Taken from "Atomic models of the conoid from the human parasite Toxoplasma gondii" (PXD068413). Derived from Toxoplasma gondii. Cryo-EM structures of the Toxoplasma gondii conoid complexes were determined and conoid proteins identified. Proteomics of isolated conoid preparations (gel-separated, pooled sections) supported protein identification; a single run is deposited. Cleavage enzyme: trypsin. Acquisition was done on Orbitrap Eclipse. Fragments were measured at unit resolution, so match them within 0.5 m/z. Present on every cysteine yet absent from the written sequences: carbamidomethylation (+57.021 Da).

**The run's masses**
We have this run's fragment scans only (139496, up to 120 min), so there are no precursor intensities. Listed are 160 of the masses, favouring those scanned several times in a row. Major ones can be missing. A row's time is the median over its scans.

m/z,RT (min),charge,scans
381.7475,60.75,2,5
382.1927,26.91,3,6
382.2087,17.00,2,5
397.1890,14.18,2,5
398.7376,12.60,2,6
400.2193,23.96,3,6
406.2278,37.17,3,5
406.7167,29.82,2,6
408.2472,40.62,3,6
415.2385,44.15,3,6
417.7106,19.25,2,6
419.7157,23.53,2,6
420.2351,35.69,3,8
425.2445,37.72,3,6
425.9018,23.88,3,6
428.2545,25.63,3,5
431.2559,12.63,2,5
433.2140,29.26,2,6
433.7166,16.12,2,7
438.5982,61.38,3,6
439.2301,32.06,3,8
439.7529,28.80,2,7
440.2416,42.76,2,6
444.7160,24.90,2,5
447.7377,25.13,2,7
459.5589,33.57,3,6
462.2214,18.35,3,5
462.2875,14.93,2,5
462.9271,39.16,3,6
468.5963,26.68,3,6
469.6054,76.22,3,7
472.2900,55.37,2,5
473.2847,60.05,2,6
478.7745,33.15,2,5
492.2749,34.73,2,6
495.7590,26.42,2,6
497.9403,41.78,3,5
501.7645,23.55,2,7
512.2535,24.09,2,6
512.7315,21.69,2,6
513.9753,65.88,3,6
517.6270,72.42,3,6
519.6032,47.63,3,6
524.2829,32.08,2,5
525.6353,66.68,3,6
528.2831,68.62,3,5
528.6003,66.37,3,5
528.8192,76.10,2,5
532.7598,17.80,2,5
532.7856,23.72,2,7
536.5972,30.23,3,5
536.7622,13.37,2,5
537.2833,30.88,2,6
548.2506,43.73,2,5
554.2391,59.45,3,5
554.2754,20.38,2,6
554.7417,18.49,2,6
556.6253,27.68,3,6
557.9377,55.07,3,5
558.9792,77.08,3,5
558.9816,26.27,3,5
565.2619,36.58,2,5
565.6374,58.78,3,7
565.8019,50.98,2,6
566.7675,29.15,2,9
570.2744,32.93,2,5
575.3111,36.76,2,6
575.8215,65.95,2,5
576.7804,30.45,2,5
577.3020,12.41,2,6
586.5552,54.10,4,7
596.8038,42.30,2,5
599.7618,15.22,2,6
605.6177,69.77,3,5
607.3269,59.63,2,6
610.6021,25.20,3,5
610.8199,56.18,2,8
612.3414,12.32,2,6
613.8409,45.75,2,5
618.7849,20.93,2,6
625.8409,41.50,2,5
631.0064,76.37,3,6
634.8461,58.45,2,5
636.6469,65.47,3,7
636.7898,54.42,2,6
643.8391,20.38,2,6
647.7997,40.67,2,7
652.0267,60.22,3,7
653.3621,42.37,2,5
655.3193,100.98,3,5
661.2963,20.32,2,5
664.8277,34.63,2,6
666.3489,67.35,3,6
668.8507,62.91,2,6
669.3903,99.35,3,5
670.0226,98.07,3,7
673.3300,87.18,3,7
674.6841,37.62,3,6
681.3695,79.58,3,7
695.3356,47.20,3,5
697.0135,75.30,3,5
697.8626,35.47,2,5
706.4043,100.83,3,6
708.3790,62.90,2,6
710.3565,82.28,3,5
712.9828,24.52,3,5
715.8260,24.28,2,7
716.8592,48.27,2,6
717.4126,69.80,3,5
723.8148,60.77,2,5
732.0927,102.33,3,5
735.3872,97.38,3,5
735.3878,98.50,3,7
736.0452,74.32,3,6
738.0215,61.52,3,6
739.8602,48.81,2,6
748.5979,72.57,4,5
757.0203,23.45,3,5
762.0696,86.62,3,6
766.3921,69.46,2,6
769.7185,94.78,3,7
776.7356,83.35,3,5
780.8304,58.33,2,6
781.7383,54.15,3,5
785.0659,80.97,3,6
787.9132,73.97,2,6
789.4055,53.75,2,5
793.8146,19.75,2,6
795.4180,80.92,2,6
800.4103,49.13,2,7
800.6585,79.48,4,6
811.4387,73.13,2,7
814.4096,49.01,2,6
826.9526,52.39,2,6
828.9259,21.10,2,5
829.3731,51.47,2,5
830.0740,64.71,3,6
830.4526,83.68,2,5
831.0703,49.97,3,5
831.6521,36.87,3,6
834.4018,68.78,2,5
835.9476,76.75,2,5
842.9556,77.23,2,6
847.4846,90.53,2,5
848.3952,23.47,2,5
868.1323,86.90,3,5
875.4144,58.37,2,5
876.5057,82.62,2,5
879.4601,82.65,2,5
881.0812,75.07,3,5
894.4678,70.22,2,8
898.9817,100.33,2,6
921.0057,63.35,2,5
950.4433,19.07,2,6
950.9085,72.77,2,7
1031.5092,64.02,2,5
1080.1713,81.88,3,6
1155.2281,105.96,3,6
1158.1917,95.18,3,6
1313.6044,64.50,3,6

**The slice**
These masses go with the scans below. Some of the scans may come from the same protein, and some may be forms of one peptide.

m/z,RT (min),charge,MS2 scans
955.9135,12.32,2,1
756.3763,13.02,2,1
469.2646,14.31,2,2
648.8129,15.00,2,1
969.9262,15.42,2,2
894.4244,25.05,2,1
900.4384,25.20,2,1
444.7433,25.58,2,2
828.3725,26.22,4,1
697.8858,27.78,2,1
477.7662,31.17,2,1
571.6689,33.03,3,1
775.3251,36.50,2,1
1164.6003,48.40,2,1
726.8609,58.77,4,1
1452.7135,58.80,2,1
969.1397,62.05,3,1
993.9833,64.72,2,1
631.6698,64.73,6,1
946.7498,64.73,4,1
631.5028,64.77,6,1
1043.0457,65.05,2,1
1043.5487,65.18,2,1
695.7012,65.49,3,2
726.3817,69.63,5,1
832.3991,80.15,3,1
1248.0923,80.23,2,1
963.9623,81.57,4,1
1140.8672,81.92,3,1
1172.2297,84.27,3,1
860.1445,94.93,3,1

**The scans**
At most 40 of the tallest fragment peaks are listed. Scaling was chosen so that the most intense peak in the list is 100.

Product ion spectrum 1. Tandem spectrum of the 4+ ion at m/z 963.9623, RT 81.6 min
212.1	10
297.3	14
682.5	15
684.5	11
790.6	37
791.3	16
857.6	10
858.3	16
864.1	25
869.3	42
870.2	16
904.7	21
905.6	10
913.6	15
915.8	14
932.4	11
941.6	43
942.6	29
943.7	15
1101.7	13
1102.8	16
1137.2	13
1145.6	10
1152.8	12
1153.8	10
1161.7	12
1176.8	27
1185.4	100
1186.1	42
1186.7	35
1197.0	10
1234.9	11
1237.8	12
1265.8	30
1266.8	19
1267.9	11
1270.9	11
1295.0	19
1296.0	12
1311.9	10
Labelled peaks:
m/z 790.6: y20^3+
m/z 857.6: b8
m/z 904.7: y14^2+
m/z 913.6: y24^3+
m/z 1152.8: y9
m/z 1153.8: y9 13C
m/z 1185.4: y20^2+
m/z 1234.9: y21^2+
Leading candidate: EM(+15.99)VLAPSLEEQAAVPPAQPAYETVYGDEEDRIYR
Reliability: tentative
Could also be: none found

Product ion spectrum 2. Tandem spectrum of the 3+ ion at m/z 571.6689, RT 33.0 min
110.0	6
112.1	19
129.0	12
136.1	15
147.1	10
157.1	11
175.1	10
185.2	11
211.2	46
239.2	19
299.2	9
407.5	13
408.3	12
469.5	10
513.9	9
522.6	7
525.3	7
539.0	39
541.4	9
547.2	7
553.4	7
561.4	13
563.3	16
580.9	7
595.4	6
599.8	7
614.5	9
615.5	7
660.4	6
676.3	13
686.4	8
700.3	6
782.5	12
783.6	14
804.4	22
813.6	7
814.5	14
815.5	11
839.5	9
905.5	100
Labelled peaks:
m/z 129.0: a1 or y1-H2O
m/z 147.1: y1
m/z 525.3: y5
m/z 700.3: b13^2+
m/z 839.5: b8
Leading candidate: RQANVAAQVLHPLPAK
Reliability: good
Could also be: none found

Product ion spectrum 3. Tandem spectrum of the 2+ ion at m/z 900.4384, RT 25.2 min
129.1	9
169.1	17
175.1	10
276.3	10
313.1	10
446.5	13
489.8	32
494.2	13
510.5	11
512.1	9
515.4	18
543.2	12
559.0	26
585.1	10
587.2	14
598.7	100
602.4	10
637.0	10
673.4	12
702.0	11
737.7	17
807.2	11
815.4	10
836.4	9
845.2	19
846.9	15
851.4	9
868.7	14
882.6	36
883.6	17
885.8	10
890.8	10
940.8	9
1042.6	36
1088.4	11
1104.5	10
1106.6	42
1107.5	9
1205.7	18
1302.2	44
Labelled peaks:
m/z 175.1: y1
m/z 515.4: y4
m/z 602.4: y5
m/z 673.4: y6
m/z 815.4: y8
m/z 1106.6: y11
m/z 1107.5: y11 13C
m/z 1205.7: y12
Leading candidate: VNQGPVVGM(+15.99)SAAASPENR
Reliability: good
Could also be: none found

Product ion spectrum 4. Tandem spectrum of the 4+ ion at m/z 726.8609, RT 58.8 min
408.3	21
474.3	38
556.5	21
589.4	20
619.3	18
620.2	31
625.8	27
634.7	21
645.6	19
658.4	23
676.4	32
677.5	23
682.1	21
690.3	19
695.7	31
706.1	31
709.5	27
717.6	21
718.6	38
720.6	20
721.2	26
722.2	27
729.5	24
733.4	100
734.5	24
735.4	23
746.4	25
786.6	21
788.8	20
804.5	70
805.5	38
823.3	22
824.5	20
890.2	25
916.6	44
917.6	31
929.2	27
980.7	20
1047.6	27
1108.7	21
Labelled peaks:
m/z 474.3: y4
m/z 589.4: y5
m/z 658.4: b7-NH3 or y6-H2O
m/z 676.4: y6
m/z 720.6: y21^3+
m/z 733.4: y7
m/z 734.5: y7 13C
m/z 746.4: b8
m/z 804.5: y8
m/z 805.5: y8 13C
m/z 916.6: a10
Leading candidate: TASQSSLAPTGDNNSKVESIIAGSDTTPR
Reliability: good
Could also be: none found

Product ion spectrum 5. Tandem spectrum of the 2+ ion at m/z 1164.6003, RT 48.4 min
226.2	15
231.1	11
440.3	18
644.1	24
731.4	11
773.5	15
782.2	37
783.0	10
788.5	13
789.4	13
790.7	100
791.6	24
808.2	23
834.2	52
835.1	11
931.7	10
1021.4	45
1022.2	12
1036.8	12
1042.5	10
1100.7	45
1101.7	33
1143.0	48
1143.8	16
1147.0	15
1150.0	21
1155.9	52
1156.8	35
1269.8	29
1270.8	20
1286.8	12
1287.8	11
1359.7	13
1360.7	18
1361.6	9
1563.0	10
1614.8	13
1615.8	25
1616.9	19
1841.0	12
Labelled peaks:
m/z 440.3: y4
m/z 644.1: y12^2+ or b7-H2O
m/z 731.4: b8-H2O
m/z 773.5: y7-NH3
m/z 790.7: y15^2+ or y7
m/z 834.2: y16^2+
m/z 1021.4: y20^2+
m/z 1042.5: b11
m/z 1155.9: parent-H2O^2+
m/z 1269.8: y12-NH3
m/z 1270.8: y12-NH3 13C
m/z 1286.8: y12
m/z 1287.8: y12 13C
m/z 1563.0: y15-NH3
Leading candidate: SAEGTSESPPVPQLGTPPRPAPR
Reliability: tentative
Could also be: none found

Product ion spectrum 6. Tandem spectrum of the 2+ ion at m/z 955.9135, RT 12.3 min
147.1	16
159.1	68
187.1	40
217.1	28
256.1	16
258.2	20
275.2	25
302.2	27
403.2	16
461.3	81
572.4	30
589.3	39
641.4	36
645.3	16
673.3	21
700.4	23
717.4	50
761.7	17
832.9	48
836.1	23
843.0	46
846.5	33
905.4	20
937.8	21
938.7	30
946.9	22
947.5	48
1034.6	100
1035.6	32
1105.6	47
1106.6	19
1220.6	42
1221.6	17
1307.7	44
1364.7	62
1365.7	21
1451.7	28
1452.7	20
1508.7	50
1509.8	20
Labelled peaks:
m/z 147.1: y1
m/z 159.1: a2
m/z 187.1: b2
m/z 258.2: y2-H2O
m/z 302.2: b3
m/z 403.2: b4
m/z 461.3: y5
m/z 572.4: y6-NH3
m/z 589.3: y6
m/z 645.3: y13-H2O^2+
m/z 673.3: b8-H2O
m/z 700.4: y7-NH3
m/z 717.4: y7
m/z 846.5: y8
m/z 946.9: parent-H2O^2+
m/z 947.5: y9
m/z 1034.6: y10
m/z 1035.6: y10 13C
m/z 1105.6: y11
m/z 1106.6: y11 13C
m/z 1220.6: y12
m/z 1221.6: y12 13C
m/z 1307.7: y13
m/z 1364.7: y14
m/z 1365.7: y14 13C
m/z 1451.7: y15
m/z 1452.7: y15 13C
m/z 1508.7: y16
m/z 1509.8: y16 13C
Leading candidate: SVDTGSGSDASTEQQAGGQ(+0.98)K
Reliability: fair
Could also be: none found

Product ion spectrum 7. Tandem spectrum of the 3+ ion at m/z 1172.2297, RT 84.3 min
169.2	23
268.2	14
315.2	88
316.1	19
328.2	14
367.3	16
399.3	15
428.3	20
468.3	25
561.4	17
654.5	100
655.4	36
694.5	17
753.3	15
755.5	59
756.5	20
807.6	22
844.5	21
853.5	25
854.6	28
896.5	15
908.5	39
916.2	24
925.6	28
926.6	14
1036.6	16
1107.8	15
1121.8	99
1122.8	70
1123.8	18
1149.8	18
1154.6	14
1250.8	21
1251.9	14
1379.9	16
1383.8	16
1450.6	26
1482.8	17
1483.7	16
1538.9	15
Labelled peaks:
m/z 315.2: y3
m/z 428.3: y4
m/z 561.4: y11^2+
m/z 654.5: y6
m/z 655.4: y6 13C
m/z 755.5: y7
m/z 756.5: y7 13C
m/z 853.5: b7
m/z 854.6: y8
m/z 908.5: y9-NH3
m/z 916.2: b16^2+
m/z 925.6: y9
m/z 926.6: y9 13C
m/z 1121.8: y11
m/z 1122.8: y11 13C
m/z 1154.6: b10-NH3
m/z 1250.8: y12
m/z 1251.9: y12 13C
m/z 1379.9: y13
m/z 1383.8: b12
m/z 1482.8: b13
m/z 1483.7: b13 13C
Leading candidate: KFFETAEGM(+15.99)NPDVGQYFSAEEPVAVTPEIPAK
Reliability: good
Could also be: none found

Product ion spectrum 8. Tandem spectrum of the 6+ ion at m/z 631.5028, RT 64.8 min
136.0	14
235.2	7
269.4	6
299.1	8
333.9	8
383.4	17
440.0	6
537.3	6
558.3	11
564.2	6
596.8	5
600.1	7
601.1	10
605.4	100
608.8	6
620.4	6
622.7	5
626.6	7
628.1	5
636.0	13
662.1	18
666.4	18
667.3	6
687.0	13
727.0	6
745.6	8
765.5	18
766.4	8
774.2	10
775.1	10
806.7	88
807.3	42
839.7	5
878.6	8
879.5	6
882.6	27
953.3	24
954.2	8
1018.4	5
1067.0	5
Labelled peaks:
m/z 136.0: immonium Y
m/z 269.4: b5^2+
m/z 333.9: b6^2+
m/z 383.4: b7^2+
m/z 440.0: b8^2+
m/z 537.3: b5
m/z 628.1: b12^2+
m/z 636.0: y17^3+
m/z 662.1: y5
m/z 666.4: b6
m/z 667.3: b6 13C
m/z 727.0: y13^2+
m/z 765.5: b7
m/z 766.4: b7 13C
m/z 774.2: y21^3+
m/z 806.7: y22^3+
m/z 878.6: b8
m/z 879.5: b8 13C
m/z 882.6: y25^3+
m/z 953.3: y17^2+
m/z 1067.0: y19^2+
Leading candidate: HSSPQEVLYVGGIPSTVKPQQVHVLGPTVSDESRR
Reliability: good
Could also be: none found

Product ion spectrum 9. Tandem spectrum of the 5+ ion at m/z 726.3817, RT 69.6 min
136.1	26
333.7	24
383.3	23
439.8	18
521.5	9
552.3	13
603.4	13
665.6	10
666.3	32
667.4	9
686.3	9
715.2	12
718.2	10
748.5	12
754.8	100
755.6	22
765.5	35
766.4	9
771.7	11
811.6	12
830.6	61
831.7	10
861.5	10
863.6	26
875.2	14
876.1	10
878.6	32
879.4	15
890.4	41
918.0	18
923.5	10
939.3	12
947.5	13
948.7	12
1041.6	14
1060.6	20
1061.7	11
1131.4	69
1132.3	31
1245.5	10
Relative to scan 8, this peptide measures about 156.10 Da lighter. Shared peaks include that scan's b6, b6^2+, b7, b7^2+, b8 and b8^2+. Moved by the same mass, divided by the ion's charge: scan 8's y17^2+ to 875.2 (y16^2+ here), y22^3+ to 754.8 (y21^3+ here), y25^3+ to 830.6 (y24^3+ here).
Labelled peaks:
m/z 136.1: immonium Y
m/z 333.7: b6^2+
m/z 383.3: b7^2+
m/z 439.8: b8^2+
m/z 521.5: b9^2+
m/z 666.3: b6
m/z 667.4: b6 13C
m/z 754.8: y21^3+
m/z 765.5: b7
m/z 766.4: b7 13C
m/z 830.6: y24^3+
m/z 861.5: b8-NH3
m/z 863.6: y25^3+
m/z 875.2: y16^2+
m/z 878.6: b8
m/z 879.4: b8 13C
m/z 890.4: y8
m/z 939.3: y17^2+
m/z 947.5: y9
m/z 1041.6: b9
m/z 1060.6: y10
m/z 1061.7: y10 13C
m/z 1131.4: y21^2+
Leading candidate: HSSPQEVLYVGGIPSTVKPQQVHVLGPTVSDESR
Reliability: good
Could also be: none found

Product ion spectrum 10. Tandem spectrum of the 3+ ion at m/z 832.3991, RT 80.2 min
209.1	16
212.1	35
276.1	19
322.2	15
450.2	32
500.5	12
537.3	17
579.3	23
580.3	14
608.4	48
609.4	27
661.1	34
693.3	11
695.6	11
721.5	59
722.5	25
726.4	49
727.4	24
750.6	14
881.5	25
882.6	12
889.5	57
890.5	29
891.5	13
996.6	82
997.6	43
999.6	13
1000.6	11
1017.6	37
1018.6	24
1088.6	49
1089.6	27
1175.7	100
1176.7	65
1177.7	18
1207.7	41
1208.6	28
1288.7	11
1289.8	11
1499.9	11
Labelled peaks:
m/z 209.1: b2
m/z 322.2: y2 or b3
m/z 450.2: y4
m/z 537.3: b5
m/z 579.3: y5
m/z 608.4: b6
m/z 661.1: b12^2+
m/z 695.6: b13-H2O^2+
m/z 721.5: b7
m/z 722.5: b7 13C
m/z 726.4: y6
m/z 727.4: y6 13C
m/z 750.6: y13^2+
m/z 881.5: b8
m/z 882.6: b8 13C
m/z 889.5: y7
m/z 890.5: y7 13C
m/z 996.6: b9
m/z 997.6: b9 13C
m/z 999.6: y8-H2O
m/z 1017.6: y8
m/z 1018.6: y8 13C
m/z 1088.6: y9
m/z 1089.6: y9 13C
m/z 1175.7: y10
m/z 1176.7: y10 13C
m/z 1207.7: b11
m/z 1208.6: b11 13C
m/z 1288.7: y11
m/z 1289.8: y11 13C
m/z 1499.9: y13
Leading candidate: HALSQAICDPNISAQYFEGAFR
Reliability: firm
Could also be: none found

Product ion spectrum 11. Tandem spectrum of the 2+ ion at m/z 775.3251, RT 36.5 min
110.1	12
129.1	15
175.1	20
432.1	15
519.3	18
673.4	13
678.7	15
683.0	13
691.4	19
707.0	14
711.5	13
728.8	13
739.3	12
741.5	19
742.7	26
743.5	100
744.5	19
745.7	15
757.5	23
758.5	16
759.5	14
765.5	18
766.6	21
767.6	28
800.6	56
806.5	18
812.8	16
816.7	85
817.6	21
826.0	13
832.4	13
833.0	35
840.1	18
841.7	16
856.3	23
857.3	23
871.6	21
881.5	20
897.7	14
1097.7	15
Labelled peaks:
m/z 175.1: y1
m/z 432.1: y3
m/z 519.3: y4
m/z 766.6: parent-H2O^2+
m/z 806.5: y7
m/z 1097.7: y10
Leading candidate: M(+15.99)ASM(+15.99)SGFSSLSPCR
Reliability: tentative
Could also be: none found

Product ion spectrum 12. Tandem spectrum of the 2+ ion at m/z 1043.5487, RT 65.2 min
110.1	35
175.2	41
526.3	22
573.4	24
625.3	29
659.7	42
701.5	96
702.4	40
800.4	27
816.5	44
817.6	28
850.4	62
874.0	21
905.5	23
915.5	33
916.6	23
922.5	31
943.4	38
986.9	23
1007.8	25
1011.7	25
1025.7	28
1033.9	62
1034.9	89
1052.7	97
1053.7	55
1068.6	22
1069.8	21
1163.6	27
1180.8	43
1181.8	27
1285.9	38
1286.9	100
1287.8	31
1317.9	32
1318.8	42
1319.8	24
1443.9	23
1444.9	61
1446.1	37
Labelled peaks:
m/z 110.1: immonium H
m/z 175.2: y1
m/z 573.4: y5
m/z 659.7: y12^2+
m/z 701.5: y7
m/z 702.4: y7 13C
m/z 800.4: b15^2+
m/z 816.5: y8
m/z 817.6: y8 13C
m/z 905.5: b8
m/z 915.5: y9
m/z 916.6: y9 13C
m/z 943.4: y17^2+
m/z 986.9: y18^2+
m/z 1033.9: parent-H2O^2+
m/z 1052.7: y10
m/z 1053.7: y10 13C
m/z 1163.6: y11-NH3
m/z 1180.8: y11
m/z 1181.8: y11 13C
m/z 1317.9: y12
Leading candidate: LSSVSFFHQHVDGASVLVR selected as M+1
Reliability: firm
Could also be: none found

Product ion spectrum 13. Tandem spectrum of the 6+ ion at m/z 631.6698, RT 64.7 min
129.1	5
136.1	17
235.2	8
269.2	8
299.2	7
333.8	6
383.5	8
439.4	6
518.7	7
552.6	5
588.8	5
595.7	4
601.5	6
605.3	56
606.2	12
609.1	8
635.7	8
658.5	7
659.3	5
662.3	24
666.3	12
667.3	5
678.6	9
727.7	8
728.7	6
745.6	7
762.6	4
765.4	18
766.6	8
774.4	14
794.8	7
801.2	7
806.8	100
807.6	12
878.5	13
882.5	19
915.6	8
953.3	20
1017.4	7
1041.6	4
Labelled peaks:
m/z 136.1: immonium Y
m/z 269.2: b5^2+
m/z 333.8: b6^2+
m/z 383.5: b7^2+
m/z 552.6: y10^2+
m/z 609.1: y11^2+
m/z 658.5: y12^2+
m/z 662.3: y5
m/z 666.3: b6
m/z 667.3: b6 13C
m/z 678.6: y18^3+
m/z 765.4: b7
m/z 766.6: b7 13C
m/z 774.4: y21^3+
m/z 806.8: y22^3+
m/z 878.5: b8
m/z 882.5: y25^3+
m/z 915.6: y26^3+
m/z 953.3: y17^2+
m/z 1017.4: y18^2+
m/z 1041.6: b9
Leading candidate: HSSPQEVLYVGGIPSTVKPQQVHVLGPTVSDESRR selected as M+1
Reliability: good
Could also be: none found

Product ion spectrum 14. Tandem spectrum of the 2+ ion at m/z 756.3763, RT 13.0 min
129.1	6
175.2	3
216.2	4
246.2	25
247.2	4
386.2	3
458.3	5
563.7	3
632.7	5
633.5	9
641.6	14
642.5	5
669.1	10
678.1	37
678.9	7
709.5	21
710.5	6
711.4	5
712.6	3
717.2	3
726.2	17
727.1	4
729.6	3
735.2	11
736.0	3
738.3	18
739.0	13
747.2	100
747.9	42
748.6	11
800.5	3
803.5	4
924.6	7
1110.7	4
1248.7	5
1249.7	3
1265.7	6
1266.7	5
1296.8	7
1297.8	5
Labelled peaks:
m/z 175.2: y1
m/z 216.2: b2
m/z 709.5: y7
m/z 710.5: y7 13C
m/z 747.2: parent-H2O^2+
m/z 803.5: b8
m/z 924.6: y9
m/z 1110.7: y11
m/z 1296.8: y13
m/z 1297.8: y13 13C
Leading candidate: SKGEGESQPPTAAPR
Reliability: fair
Could also be: GGDRVPEGREPDAR selected as M+1 (speculative)

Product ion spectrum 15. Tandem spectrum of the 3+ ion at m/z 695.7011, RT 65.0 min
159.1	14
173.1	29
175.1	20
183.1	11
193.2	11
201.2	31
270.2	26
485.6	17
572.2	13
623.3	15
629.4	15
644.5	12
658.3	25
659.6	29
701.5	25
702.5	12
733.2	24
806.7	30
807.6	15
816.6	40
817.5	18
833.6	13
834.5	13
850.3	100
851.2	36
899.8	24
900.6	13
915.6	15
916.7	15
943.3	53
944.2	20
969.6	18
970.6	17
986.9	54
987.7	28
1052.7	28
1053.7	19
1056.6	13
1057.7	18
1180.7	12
Labelled peaks:
m/z 173.1: a2
m/z 175.1: y1
m/z 183.1: b2-H2O
m/z 201.2: b2
m/z 270.2: b3-H2O
m/z 629.4: y17^3+
m/z 644.5: y6
m/z 658.3: y18^3+
m/z 659.6: y12^2+
m/z 701.5: y7
m/z 702.5: y7 13C
m/z 733.2: y13^2+
m/z 806.7: y14^2+
m/z 816.6: y8
m/z 817.5: y8 13C
m/z 850.3: y15^2+ or b16^2+
m/z 899.8: y16^2+
m/z 915.6: y9
m/z 943.3: y17^2+
m/z 986.9: y18^2+
m/z 1052.7: y10
m/z 1053.7: y10 13C
m/z 1180.7: y11
Leading candidate: LSSVSFFHQHVDGASVLVR
Reliability: firm
Could also be: none found

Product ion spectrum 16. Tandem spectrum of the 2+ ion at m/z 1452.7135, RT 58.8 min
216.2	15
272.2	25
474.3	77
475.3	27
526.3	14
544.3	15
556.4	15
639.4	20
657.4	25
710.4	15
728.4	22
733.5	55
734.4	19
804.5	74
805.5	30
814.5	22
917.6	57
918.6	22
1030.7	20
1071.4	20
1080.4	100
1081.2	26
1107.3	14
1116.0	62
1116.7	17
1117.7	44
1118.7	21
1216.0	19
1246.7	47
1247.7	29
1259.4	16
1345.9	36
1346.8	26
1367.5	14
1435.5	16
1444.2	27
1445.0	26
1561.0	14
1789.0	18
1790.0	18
Same neutral mass as scan 4, in a different charge state and at about the same time. Recurring here: that scan's y4, y7 and y8.
Labelled peaks:
m/z 272.2: y2
m/z 474.3: y4
m/z 475.3: b5
m/z 544.3: b6-H2O
m/z 657.4: b7-H2O
m/z 728.4: b8-H2O
m/z 733.5: y7
m/z 734.4: y7 13C
m/z 804.5: y8
m/z 805.5: y8 13C
m/z 917.6: y9
m/z 918.6: y9 13C
m/z 1030.7: y10
m/z 1080.4: y21^2+
m/z 1116.0: y22^2+
m/z 1116.7: b12
m/z 1117.7: y11
m/z 1118.7: y11 13C
m/z 1216.0: y24^2+
m/z 1246.7: y12
m/z 1247.7: y12 13C
m/z 1259.4: y25^2+
m/z 1345.9: y13
m/z 1346.8: y13 13C
m/z 1561.0: y15
m/z 1789.0: y17
m/z 1790.0: y17 13C
Leading candidate: TASQSSLAPTGDNNSKVESIIAGSDTTPR
Reliability: firm
Could also be: none found

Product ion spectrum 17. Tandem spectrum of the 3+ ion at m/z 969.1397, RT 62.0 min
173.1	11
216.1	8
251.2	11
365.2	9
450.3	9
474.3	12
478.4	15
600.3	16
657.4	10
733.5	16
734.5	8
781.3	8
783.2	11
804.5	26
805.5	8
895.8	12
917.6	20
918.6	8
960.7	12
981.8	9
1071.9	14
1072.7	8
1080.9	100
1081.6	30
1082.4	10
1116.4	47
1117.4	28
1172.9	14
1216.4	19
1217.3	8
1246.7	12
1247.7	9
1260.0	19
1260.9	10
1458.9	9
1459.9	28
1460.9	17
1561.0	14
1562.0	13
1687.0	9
Compared with scan 4, the neutral mass is about 0.98 Da heavier. The peaks in common include scan 4's y4, y7 and y8.
Labelled peaks:
m/z 173.1: b2
m/z 474.3: y4
m/z 657.4: b7-H2O
m/z 733.5: y7
m/z 734.5: y7 13C
m/z 781.3: y15^2+ or b16^2+
m/z 804.5: y8
m/z 805.5: y8 13C
m/z 895.8: y17^2+
m/z 917.6: y9
m/z 918.6: y9 13C
m/z 981.8: y19^2+
m/z 1080.9: y21^2+
m/z 1116.4: y22^2+
m/z 1172.9: y23^2+
m/z 1216.4: y24^2+
m/z 1246.7: y12
m/z 1247.7: y12 13C
m/z 1260.0: y25^2+
m/z 1561.0: y15
m/z 1562.0: y15 13C
Leading candidate: TASQSSLAPTGDNN(+0.98)SKVESIIAGSDTTPR
Reliability: tentative
Could also be: TASQSSLAPTGDN(+0.98)NSKVESIIAGSDTTPR (speculative)

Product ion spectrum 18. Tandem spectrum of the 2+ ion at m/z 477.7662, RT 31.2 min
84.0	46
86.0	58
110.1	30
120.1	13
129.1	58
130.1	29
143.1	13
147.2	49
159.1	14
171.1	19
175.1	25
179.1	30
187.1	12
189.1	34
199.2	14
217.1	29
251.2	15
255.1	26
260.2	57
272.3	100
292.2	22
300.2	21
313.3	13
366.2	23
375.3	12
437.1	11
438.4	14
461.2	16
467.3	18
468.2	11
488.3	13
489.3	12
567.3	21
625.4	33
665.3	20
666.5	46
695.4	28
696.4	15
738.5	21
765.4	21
Labelled peaks:
m/z 86.0: immonium L/I
m/z 110.1: immonium H
m/z 129.1: y1-H2O
m/z 147.2: y1
m/z 189.1: a2
m/z 199.2: b2-H2O
m/z 217.1: b2
m/z 260.2: y2
m/z 313.3: y5^2+
m/z 375.3: y3
m/z 467.3: b4
m/z 488.3: y4
m/z 625.4: y5
m/z 695.4: b6
m/z 696.4: b6 13C
m/z 738.5: y6
Leading candidate: SELHIDLK
Reliability: firm
Could also be: none found

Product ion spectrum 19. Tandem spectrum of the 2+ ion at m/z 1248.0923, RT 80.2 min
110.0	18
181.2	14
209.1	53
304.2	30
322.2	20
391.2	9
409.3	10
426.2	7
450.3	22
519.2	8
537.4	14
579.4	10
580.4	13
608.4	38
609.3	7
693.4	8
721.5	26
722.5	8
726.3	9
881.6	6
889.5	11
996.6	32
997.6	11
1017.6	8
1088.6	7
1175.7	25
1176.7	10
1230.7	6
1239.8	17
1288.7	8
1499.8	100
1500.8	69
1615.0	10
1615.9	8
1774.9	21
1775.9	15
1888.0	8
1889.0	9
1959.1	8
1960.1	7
The same neutral mass as scan 10, at another charge and at about the same time. Shared peaks include that scan's y5, y6, y7, y8, y9, y10, y11 and y13.
Labelled peaks:
m/z 181.2: a2
m/z 209.1: b2
m/z 304.2: b3-H2O or y2-H2O
m/z 322.2: y2 or b3
m/z 391.2: b4-H2O
m/z 409.3: b4
m/z 450.3: y4
m/z 519.2: b5-H2O
m/z 537.4: b5
m/z 579.4: y5
m/z 580.4: a6
m/z 608.4: b6
m/z 609.3: b6 13C
m/z 721.5: b7
m/z 722.5: b7 13C
m/z 726.3: y6
m/z 881.6: b8
m/z 889.5: y7
m/z 996.6: b9
m/z 997.6: b9 13C
m/z 1017.6: y8
m/z 1088.6: y9
m/z 1175.7: y10
m/z 1176.7: y10 13C
m/z 1288.7: y11
m/z 1499.8: y13
m/z 1500.8: y13 13C
m/z 1615.0: y14
m/z 1615.9: y14 13C
m/z 1774.9: y15
m/z 1775.9: y15 13C
m/z 1888.0: y16
m/z 1889.0: y16 13C
m/z 1959.1: y17
m/z 1960.1: y17 13C
Leading candidate: HALSQAICDPNISAQYFEGAFR
Reliability: firm
Could also be: none found

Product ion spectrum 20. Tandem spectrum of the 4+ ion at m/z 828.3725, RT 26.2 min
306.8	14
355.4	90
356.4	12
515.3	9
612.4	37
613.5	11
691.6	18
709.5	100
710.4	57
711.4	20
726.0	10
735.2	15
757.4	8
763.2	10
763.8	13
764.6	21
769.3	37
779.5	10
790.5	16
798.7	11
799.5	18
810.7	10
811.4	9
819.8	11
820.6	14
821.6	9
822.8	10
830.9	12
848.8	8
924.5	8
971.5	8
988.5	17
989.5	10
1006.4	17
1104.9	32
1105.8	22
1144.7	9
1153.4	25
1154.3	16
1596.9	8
Labelled peaks:
m/z 306.8: y6^2+
m/z 355.4: y7^2+
m/z 515.3: y5
m/z 612.4: y6
m/z 613.5: y6 13C
m/z 709.5: y7
m/z 710.4: y7 13C
m/z 769.3: y23^3+
m/z 924.5: y9
m/z 988.5: b9-H2O
m/z 989.5: b9-H2O 13C
m/z 1006.4: b9
m/z 1104.9: y22^2+
m/z 1153.4: y23^2+
Leading candidate: ESSSEDENQPPTTASRPSNGEGESQPPTAAPR
Reliability: good
Could also be: none found

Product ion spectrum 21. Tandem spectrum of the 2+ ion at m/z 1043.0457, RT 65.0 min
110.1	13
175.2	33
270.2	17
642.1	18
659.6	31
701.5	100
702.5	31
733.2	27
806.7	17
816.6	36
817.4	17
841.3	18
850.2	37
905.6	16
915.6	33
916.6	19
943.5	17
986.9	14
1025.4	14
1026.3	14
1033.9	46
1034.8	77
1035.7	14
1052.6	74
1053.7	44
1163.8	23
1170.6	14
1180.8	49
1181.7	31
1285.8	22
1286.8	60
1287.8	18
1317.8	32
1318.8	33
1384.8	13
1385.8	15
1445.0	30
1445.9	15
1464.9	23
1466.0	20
The same neutral mass as scan 15, in a different charge state and at about the same time. Recurring here: that scan's y9, y10, y11, y12^2+, y13^2+, y14^2+, y17^2+ and y18^2+.
Labelled peaks:
m/z 110.1: immonium H
m/z 175.2: y1
m/z 270.2: b3-H2O
m/z 659.6: y12^2+
m/z 701.5: y7
m/z 702.5: y7 13C
m/z 733.2: y13^2+
m/z 806.7: y14^2+
m/z 816.6: y8
m/z 817.4: y8 13C
m/z 850.2: y15^2+ or b16^2+
m/z 905.6: b8
m/z 915.6: y9
m/z 916.6: y9 13C
m/z 943.5: y17^2+
m/z 986.9: y18^2+
m/z 1033.9: parent-H2O^2+
m/z 1052.6: y10
m/z 1053.7: y10 13C
m/z 1163.8: y11-NH3
m/z 1170.6: b10
m/z 1180.8: y11
m/z 1181.7: y11 13C
m/z 1317.8: y12
m/z 1318.8: y12 13C
m/z 1384.8: b12
m/z 1464.9: y13
m/z 1466.0: y13 13C
Leading candidate: LSSVSFFHQHVDGASVLVR
Reliability: firm
Could also be: none found

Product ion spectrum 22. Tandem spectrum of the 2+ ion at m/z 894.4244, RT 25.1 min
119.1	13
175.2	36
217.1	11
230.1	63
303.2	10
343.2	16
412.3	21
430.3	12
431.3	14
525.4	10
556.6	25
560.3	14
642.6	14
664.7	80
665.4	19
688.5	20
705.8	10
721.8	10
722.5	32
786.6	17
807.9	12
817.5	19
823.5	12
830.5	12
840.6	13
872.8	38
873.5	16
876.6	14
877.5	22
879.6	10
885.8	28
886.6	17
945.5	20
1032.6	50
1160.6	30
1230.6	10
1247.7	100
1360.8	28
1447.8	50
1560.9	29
Labelled peaks:
m/z 175.2: y1
m/z 217.1: b2
m/z 556.6: y10^2+
m/z 642.6: y5
m/z 664.7: y12^2+
m/z 786.6: y14^2+
m/z 807.9: b15^2+
m/z 823.5: y7-NH3
m/z 840.6: y7
m/z 885.8: parent-H2O^2+
m/z 1247.7: b12
Leading candidate: SEEDSEAAETPTPLRR
Reliability: firm
Could also be: none found

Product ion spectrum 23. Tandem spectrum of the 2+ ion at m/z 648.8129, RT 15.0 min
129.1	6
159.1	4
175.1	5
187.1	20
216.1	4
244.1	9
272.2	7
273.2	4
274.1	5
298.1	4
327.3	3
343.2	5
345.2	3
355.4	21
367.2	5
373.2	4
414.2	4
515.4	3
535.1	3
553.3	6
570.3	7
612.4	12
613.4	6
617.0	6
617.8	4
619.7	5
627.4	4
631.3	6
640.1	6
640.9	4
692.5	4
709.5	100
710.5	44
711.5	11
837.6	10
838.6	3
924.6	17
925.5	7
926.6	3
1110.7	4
Relative to scan 20, this peptide measures about 2013.85 Da lighter. Recurring here: that scan's y5, y6, y7, y7^2+ and y9.
Labelled peaks:
m/z 159.1: a2
m/z 175.1: y1
m/z 187.1: b2
m/z 216.1: a3
m/z 244.1: b3
m/z 272.2: y2
m/z 343.2: y3
m/z 345.2: a4
m/z 355.4: y7^2+
m/z 373.2: b4
m/z 414.2: y4
m/z 515.4: y5
m/z 570.3: b6-H2O
m/z 612.4: y6
m/z 613.4: y6 13C
m/z 692.5: y7-NH3
m/z 709.5: y7
m/z 710.5: y7 13C
m/z 837.6: y8
m/z 838.6: y8 13C
m/z 924.6: y9
m/z 925.5: y9 13C
m/z 1110.7: y11
Leading candidate: GEGESQPPTAAPR
Reliability: firm
Could also be: none found

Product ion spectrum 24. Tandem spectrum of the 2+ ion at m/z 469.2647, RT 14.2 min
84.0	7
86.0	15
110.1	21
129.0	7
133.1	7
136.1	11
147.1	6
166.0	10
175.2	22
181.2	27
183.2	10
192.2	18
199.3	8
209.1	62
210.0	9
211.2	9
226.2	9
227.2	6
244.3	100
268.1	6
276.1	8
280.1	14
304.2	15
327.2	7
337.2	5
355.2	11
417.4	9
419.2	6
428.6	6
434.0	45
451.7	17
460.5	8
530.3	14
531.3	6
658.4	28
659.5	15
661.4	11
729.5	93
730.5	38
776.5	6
Labelled peaks:
m/z 86.0: immonium L/I
m/z 110.1: immonium H
m/z 175.2: y1
m/z 181.2: a2
m/z 192.2: b2-NH3
m/z 209.1: b2
m/z 280.1: b3
m/z 304.2: y2
m/z 417.4: y3
m/z 434.0: y7^2+
m/z 460.5: parent-H2O^2+
m/z 530.3: y4
m/z 531.3: y4 13C
m/z 658.4: y5
m/z 659.5: y5 13C
m/z 729.5: y6
m/z 730.5: y6 13C
Leading candidate: AHAQLIER
Reliability: firm
Could also be: none found

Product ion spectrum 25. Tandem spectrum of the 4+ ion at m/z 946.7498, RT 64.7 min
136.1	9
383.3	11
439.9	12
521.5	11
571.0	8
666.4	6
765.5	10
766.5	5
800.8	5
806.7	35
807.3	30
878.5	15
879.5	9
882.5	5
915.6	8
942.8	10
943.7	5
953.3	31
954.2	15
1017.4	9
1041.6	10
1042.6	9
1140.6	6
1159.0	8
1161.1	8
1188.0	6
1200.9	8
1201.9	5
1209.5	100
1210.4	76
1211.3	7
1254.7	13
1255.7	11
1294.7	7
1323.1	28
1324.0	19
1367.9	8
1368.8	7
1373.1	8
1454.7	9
Same neutral mass as scan 8, in a different charge state and at about the same time. Shared peaks include that scan's b6, b7, b7^2+, b8, b8^2+, y17^2+, y22^3+ and y25^3+.
Labelled peaks:
m/z 136.1: immonium Y
m/z 383.3: b7^2+
m/z 439.9: b8^2+
m/z 521.5: b9^2+
m/z 571.0: b10^2+
m/z 666.4: b6
m/z 765.5: b7
m/z 766.5: b7 13C
m/z 806.7: y22^3+
m/z 878.5: b8
m/z 879.5: b8 13C
m/z 882.5: y25^3+
m/z 915.6: y26^3+
m/z 953.3: y17^2+
m/z 1017.4: y18^2+
m/z 1041.6: b9
m/z 1140.6: b10
m/z 1161.1: y21^2+
m/z 1209.5: y22^2+
m/z 1254.7: b12
m/z 1255.7: b12 13C
m/z 1323.1: y25^2+
m/z 1367.9: b13
m/z 1368.8: b13 13C
Leading candidate: HSSPQEVLYVGGIPSTVKPQQVHVLGPTVSDESRR
Reliability: good
Could also be: none found

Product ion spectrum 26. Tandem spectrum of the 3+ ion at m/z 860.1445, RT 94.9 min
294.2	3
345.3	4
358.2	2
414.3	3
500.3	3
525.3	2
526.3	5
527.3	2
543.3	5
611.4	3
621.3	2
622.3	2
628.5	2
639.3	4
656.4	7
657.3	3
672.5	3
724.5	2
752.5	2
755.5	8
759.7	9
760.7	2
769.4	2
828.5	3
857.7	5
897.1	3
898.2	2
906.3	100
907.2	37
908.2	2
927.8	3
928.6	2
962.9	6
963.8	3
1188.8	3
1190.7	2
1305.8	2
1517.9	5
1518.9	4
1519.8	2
Labelled peaks: nothing assigned
Leading candidate: none found

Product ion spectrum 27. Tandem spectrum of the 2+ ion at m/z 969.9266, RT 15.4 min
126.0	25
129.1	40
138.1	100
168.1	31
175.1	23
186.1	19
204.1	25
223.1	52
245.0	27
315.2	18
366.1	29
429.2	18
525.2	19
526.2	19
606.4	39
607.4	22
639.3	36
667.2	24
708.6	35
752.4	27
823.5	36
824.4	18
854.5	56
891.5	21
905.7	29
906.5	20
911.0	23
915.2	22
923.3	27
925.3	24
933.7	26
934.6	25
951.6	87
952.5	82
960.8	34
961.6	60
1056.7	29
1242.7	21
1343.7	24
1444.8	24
Labelled peaks:
m/z 129.1: y1-H2O
m/z 223.1: a2
m/z 366.1: b3
m/z 854.5: y6
m/z 951.6: y7-H2O
m/z 960.8: parent-H2O^2+
m/z 1056.7: y8
m/z 1242.7: y10
m/z 1343.7: y11
m/z 1444.8: y12
Leading candidate: SYDETTGESDHQQWKK
Reliability: good
Could also be: none found

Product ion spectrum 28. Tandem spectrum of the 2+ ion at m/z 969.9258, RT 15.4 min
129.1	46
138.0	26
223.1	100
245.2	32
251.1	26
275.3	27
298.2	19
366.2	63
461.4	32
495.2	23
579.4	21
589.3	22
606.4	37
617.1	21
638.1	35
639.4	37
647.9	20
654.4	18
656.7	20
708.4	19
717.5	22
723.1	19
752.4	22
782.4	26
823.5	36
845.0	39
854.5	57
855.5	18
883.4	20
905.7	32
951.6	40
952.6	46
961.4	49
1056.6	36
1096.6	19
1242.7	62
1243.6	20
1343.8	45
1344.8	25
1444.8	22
The same precursor as scan 27 and at about the same time. The peaks in common include that scan's b3, y6, y8, y10, y11 and y12.
Labelled peaks:
m/z 129.1: y1-H2O
m/z 223.1: a2
m/z 251.1: b2
m/z 275.3: y2
m/z 366.2: b3
m/z 461.4: y3
m/z 495.2: b4
m/z 589.3: y4
m/z 717.5: y5
m/z 723.1: y12^2+
m/z 845.0: y14^2+
m/z 854.5: y6
m/z 855.5: y6 13C
m/z 883.4: b8
m/z 961.4: parent-H2O^2+
m/z 1056.6: y8
m/z 1242.7: y10
m/z 1243.6: y10 13C
m/z 1343.8: y11
m/z 1344.8: y11 13C
m/z 1444.8: y12
Leading candidate: SYDETTGESDHQQWKK
Reliability: firm
Could also be: none found

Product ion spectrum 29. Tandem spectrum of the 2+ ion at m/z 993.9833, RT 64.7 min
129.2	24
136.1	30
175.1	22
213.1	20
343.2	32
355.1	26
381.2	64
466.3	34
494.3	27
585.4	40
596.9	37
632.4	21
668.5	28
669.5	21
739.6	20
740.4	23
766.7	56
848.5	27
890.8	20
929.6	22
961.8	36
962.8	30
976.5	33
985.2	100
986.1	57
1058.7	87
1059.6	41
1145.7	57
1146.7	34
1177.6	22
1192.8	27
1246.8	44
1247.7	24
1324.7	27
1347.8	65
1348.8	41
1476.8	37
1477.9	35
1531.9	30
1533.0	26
Labelled peaks:
m/z 175.1: y1
m/z 381.2: b4-NH3
m/z 494.3: b5-NH3
m/z 632.4: y5
m/z 848.5: y7
m/z 929.6: b9
m/z 961.8: y8
m/z 985.2: parent-H2O^2+
m/z 1058.7: y9
m/z 1059.6: y9 13C
m/z 1145.7: y10
m/z 1146.7: y10 13C
m/z 1246.8: y11
m/z 1247.7: y11 13C
m/z 1347.8: y12
m/z 1348.8: y12 13C
m/z 1476.8: y13
m/z 1477.9: y13 13C
Leading candidate: QGPDLETTSPLSETNLER
Reliability: firm
Could also be: none found

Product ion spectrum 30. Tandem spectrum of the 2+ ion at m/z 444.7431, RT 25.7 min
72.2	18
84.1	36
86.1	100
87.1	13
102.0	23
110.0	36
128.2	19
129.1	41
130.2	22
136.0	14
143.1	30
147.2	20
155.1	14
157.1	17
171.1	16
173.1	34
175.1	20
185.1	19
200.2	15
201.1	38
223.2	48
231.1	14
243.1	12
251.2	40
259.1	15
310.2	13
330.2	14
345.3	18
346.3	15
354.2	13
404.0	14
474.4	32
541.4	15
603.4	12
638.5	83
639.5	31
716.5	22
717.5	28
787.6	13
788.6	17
Labelled peaks:
m/z 72.2: immonium V
m/z 129.1: y1-H2O
m/z 147.2: y1
m/z 155.1: b2-H2O
m/z 173.1: b2
m/z 716.5: y7
m/z 787.6: y8
Leading candidate: TAEAVAAQK
Reliability: fair
Could also be: none found

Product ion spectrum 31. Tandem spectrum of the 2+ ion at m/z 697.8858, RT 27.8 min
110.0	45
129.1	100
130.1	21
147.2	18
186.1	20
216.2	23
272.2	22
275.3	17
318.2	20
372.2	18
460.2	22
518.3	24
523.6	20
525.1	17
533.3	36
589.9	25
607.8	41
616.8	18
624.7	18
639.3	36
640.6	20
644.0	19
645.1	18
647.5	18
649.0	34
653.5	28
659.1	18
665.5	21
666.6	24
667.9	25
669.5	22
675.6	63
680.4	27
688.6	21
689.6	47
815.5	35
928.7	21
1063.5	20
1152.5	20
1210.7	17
Compared with scan 18, the neutral mass is about 440.24 Da heavier. Shared peaks include that scan's y1. Shifted by that mass, divided by the ion's charge: that scan's y3 to 815.5 (y7 here), y4 to 928.7 (y8 here), y5^2+ to 533.3 (y9^2+ here).
Labelled peaks:
m/z 110.0: immonium H
m/z 129.1: y1-H2O
m/z 147.2: y1
m/z 275.3: y2
m/z 372.2: y3
m/z 533.3: y9^2+
m/z 589.9: y10^2+
m/z 688.6: parent-H2O^2+
m/z 815.5: y7
m/z 928.7: y8
Leading candidate: SELHIDLKSPQK
Reliability: firm
Could also be: none found

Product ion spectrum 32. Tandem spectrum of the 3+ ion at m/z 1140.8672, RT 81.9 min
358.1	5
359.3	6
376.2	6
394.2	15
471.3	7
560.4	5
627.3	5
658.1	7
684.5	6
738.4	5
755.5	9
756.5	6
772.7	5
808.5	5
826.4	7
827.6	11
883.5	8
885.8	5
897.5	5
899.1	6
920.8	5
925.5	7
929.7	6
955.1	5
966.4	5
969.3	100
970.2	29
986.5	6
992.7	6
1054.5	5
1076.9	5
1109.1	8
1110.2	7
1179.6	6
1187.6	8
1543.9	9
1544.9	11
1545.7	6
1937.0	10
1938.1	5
Labelled peaks:
m/z 359.3: b3-NH3
m/z 376.2: b3
m/z 471.3: b4-H2O
m/z 560.4: b5
m/z 772.7: y13^2+
m/z 827.6: y14-H2O^2+
m/z 883.5: y7
m/z 920.8: y16^2+
m/z 969.3: y17^2+
m/z 986.5: b9
m/z 1543.9: y13
m/z 1544.9: y13 13C
m/z 1937.0: y17
m/z 1938.1: y17 13C
Leading candidate: EM(+15.99)VLAPSLEEQAAVPPAQPAYETVYGDEEDR
Reliability: tentative
Could also be: none found

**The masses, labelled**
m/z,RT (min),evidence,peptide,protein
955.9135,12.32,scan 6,SVDTGSGSDASTEQQAGGQ(+0.98)K (uncertain),"RON4, if the peptide is right"
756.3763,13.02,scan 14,SKGEGESQPPTAAPR (uncertain),"a variant or close relative of RON4, if the peptide is right"
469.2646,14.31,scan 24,AHAQLIER,RON4
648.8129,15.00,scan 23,GEGESQPPTAAPR,RON4
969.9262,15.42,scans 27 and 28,SYDETTGESDHQQWKK,RON4
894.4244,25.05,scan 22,SEEDSEAAETPTPLRR,RON4
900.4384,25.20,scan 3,VNQGPVVGM(+15.99)SAAASPENR,Ppg3 (S8FE23)
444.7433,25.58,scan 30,TAEAVAAQK (uncertain),"AP2VIIA4, if the peptide is right"
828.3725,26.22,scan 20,ESSSEDENQPPTTASRPSNGEGESQPPTAAPR,RON4
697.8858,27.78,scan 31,SELHIDLKSPQK,RON4
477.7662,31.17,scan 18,SELHIDLK,RON4
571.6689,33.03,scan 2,RQANVAAQVLHPLPAK,RON4
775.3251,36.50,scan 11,M(+15.99)ASM(+15.99)SGFSSLSPCR (uncertain),"Ppg3 (S8FE23), if the peptide is right"
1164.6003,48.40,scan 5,SAEGTSESPPVPQLGTPPRPAPR (uncertain),"RON4, if the peptide is right"
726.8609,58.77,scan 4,TASQSSLAPTGDNNSKVESIIAGSDTTPR,RON4
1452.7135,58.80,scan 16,TASQSSLAPTGDNNSKVESIIAGSDTTPR,RON4
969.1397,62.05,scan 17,TASQSSLAPTGDNN(+0.98)SKVESIIAGSDTTPR (uncertain),"RON4, if the peptide is right"
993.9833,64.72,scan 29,QGPDLETTSPLSETNLER,Ppg3 (S8FE23)
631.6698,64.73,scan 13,HSSPQEVLYVGGIPSTVKPQQVHVLGPTVSDESRR selected as M+1,RON4
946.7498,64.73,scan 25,HSSPQEVLYVGGIPSTVKPQQVHVLGPTVSDESRR,RON4
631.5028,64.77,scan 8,HSSPQEVLYVGGIPSTVKPQQVHVLGPTVSDESRR,RON4
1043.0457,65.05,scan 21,LSSVSFFHQHVDGASVLVR,RON4
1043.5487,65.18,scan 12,LSSVSFFHQHVDGASVLVR selected as M+1,RON4
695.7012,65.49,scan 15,LSSVSFFHQHVDGASVLVR,RON4
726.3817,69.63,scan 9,HSSPQEVLYVGGIPSTVKPQQVHVLGPTVSDESR,RON4
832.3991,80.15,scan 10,HALSQAICDPNISAQYFEGAFR,RON4
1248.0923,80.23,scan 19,HALSQAICDPNISAQYFEGAFR,RON4
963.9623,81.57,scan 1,EM(+15.99)VLAPSLEEQAAVPPAQPAYETVYGDEEDRIYR (uncertain),"RON4, if the peptide is right"
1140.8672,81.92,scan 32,EM(+15.99)VLAPSLEEQAAVPPAQPAYETVYGDEEDR (uncertain),"RON4, if the peptide is right"
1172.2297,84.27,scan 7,KFFETAEGM(+15.99)NPDVGQYFSAEEPVAVTPEIPAK,RON4
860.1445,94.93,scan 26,unknown,-

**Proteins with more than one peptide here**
- Scans 2, 4, 7, 8, 9, 10, 12, 13, 15, 16, 18, 19, 20, 21, 22, 23, 24, 25, 27, 28 and 31: 14 peptides of Rhoptry neck protein 4 (RON4, B6KJ32). These scans cover residues 57-97, 234-265, 430-492, 606-613, 624-639, 741-759, 770-791 and 857-891 of its 984 residues. Scans 1, 5, 6, 14, 17 and 32 may belong here too.
- Scans 3 and 29: 2 peptides of Ppg3 (TGME49_221630, S8FE23). These scans cover residues 244-261 and 1500-1517 of its 1940 residues. Scan 11 may belong here too.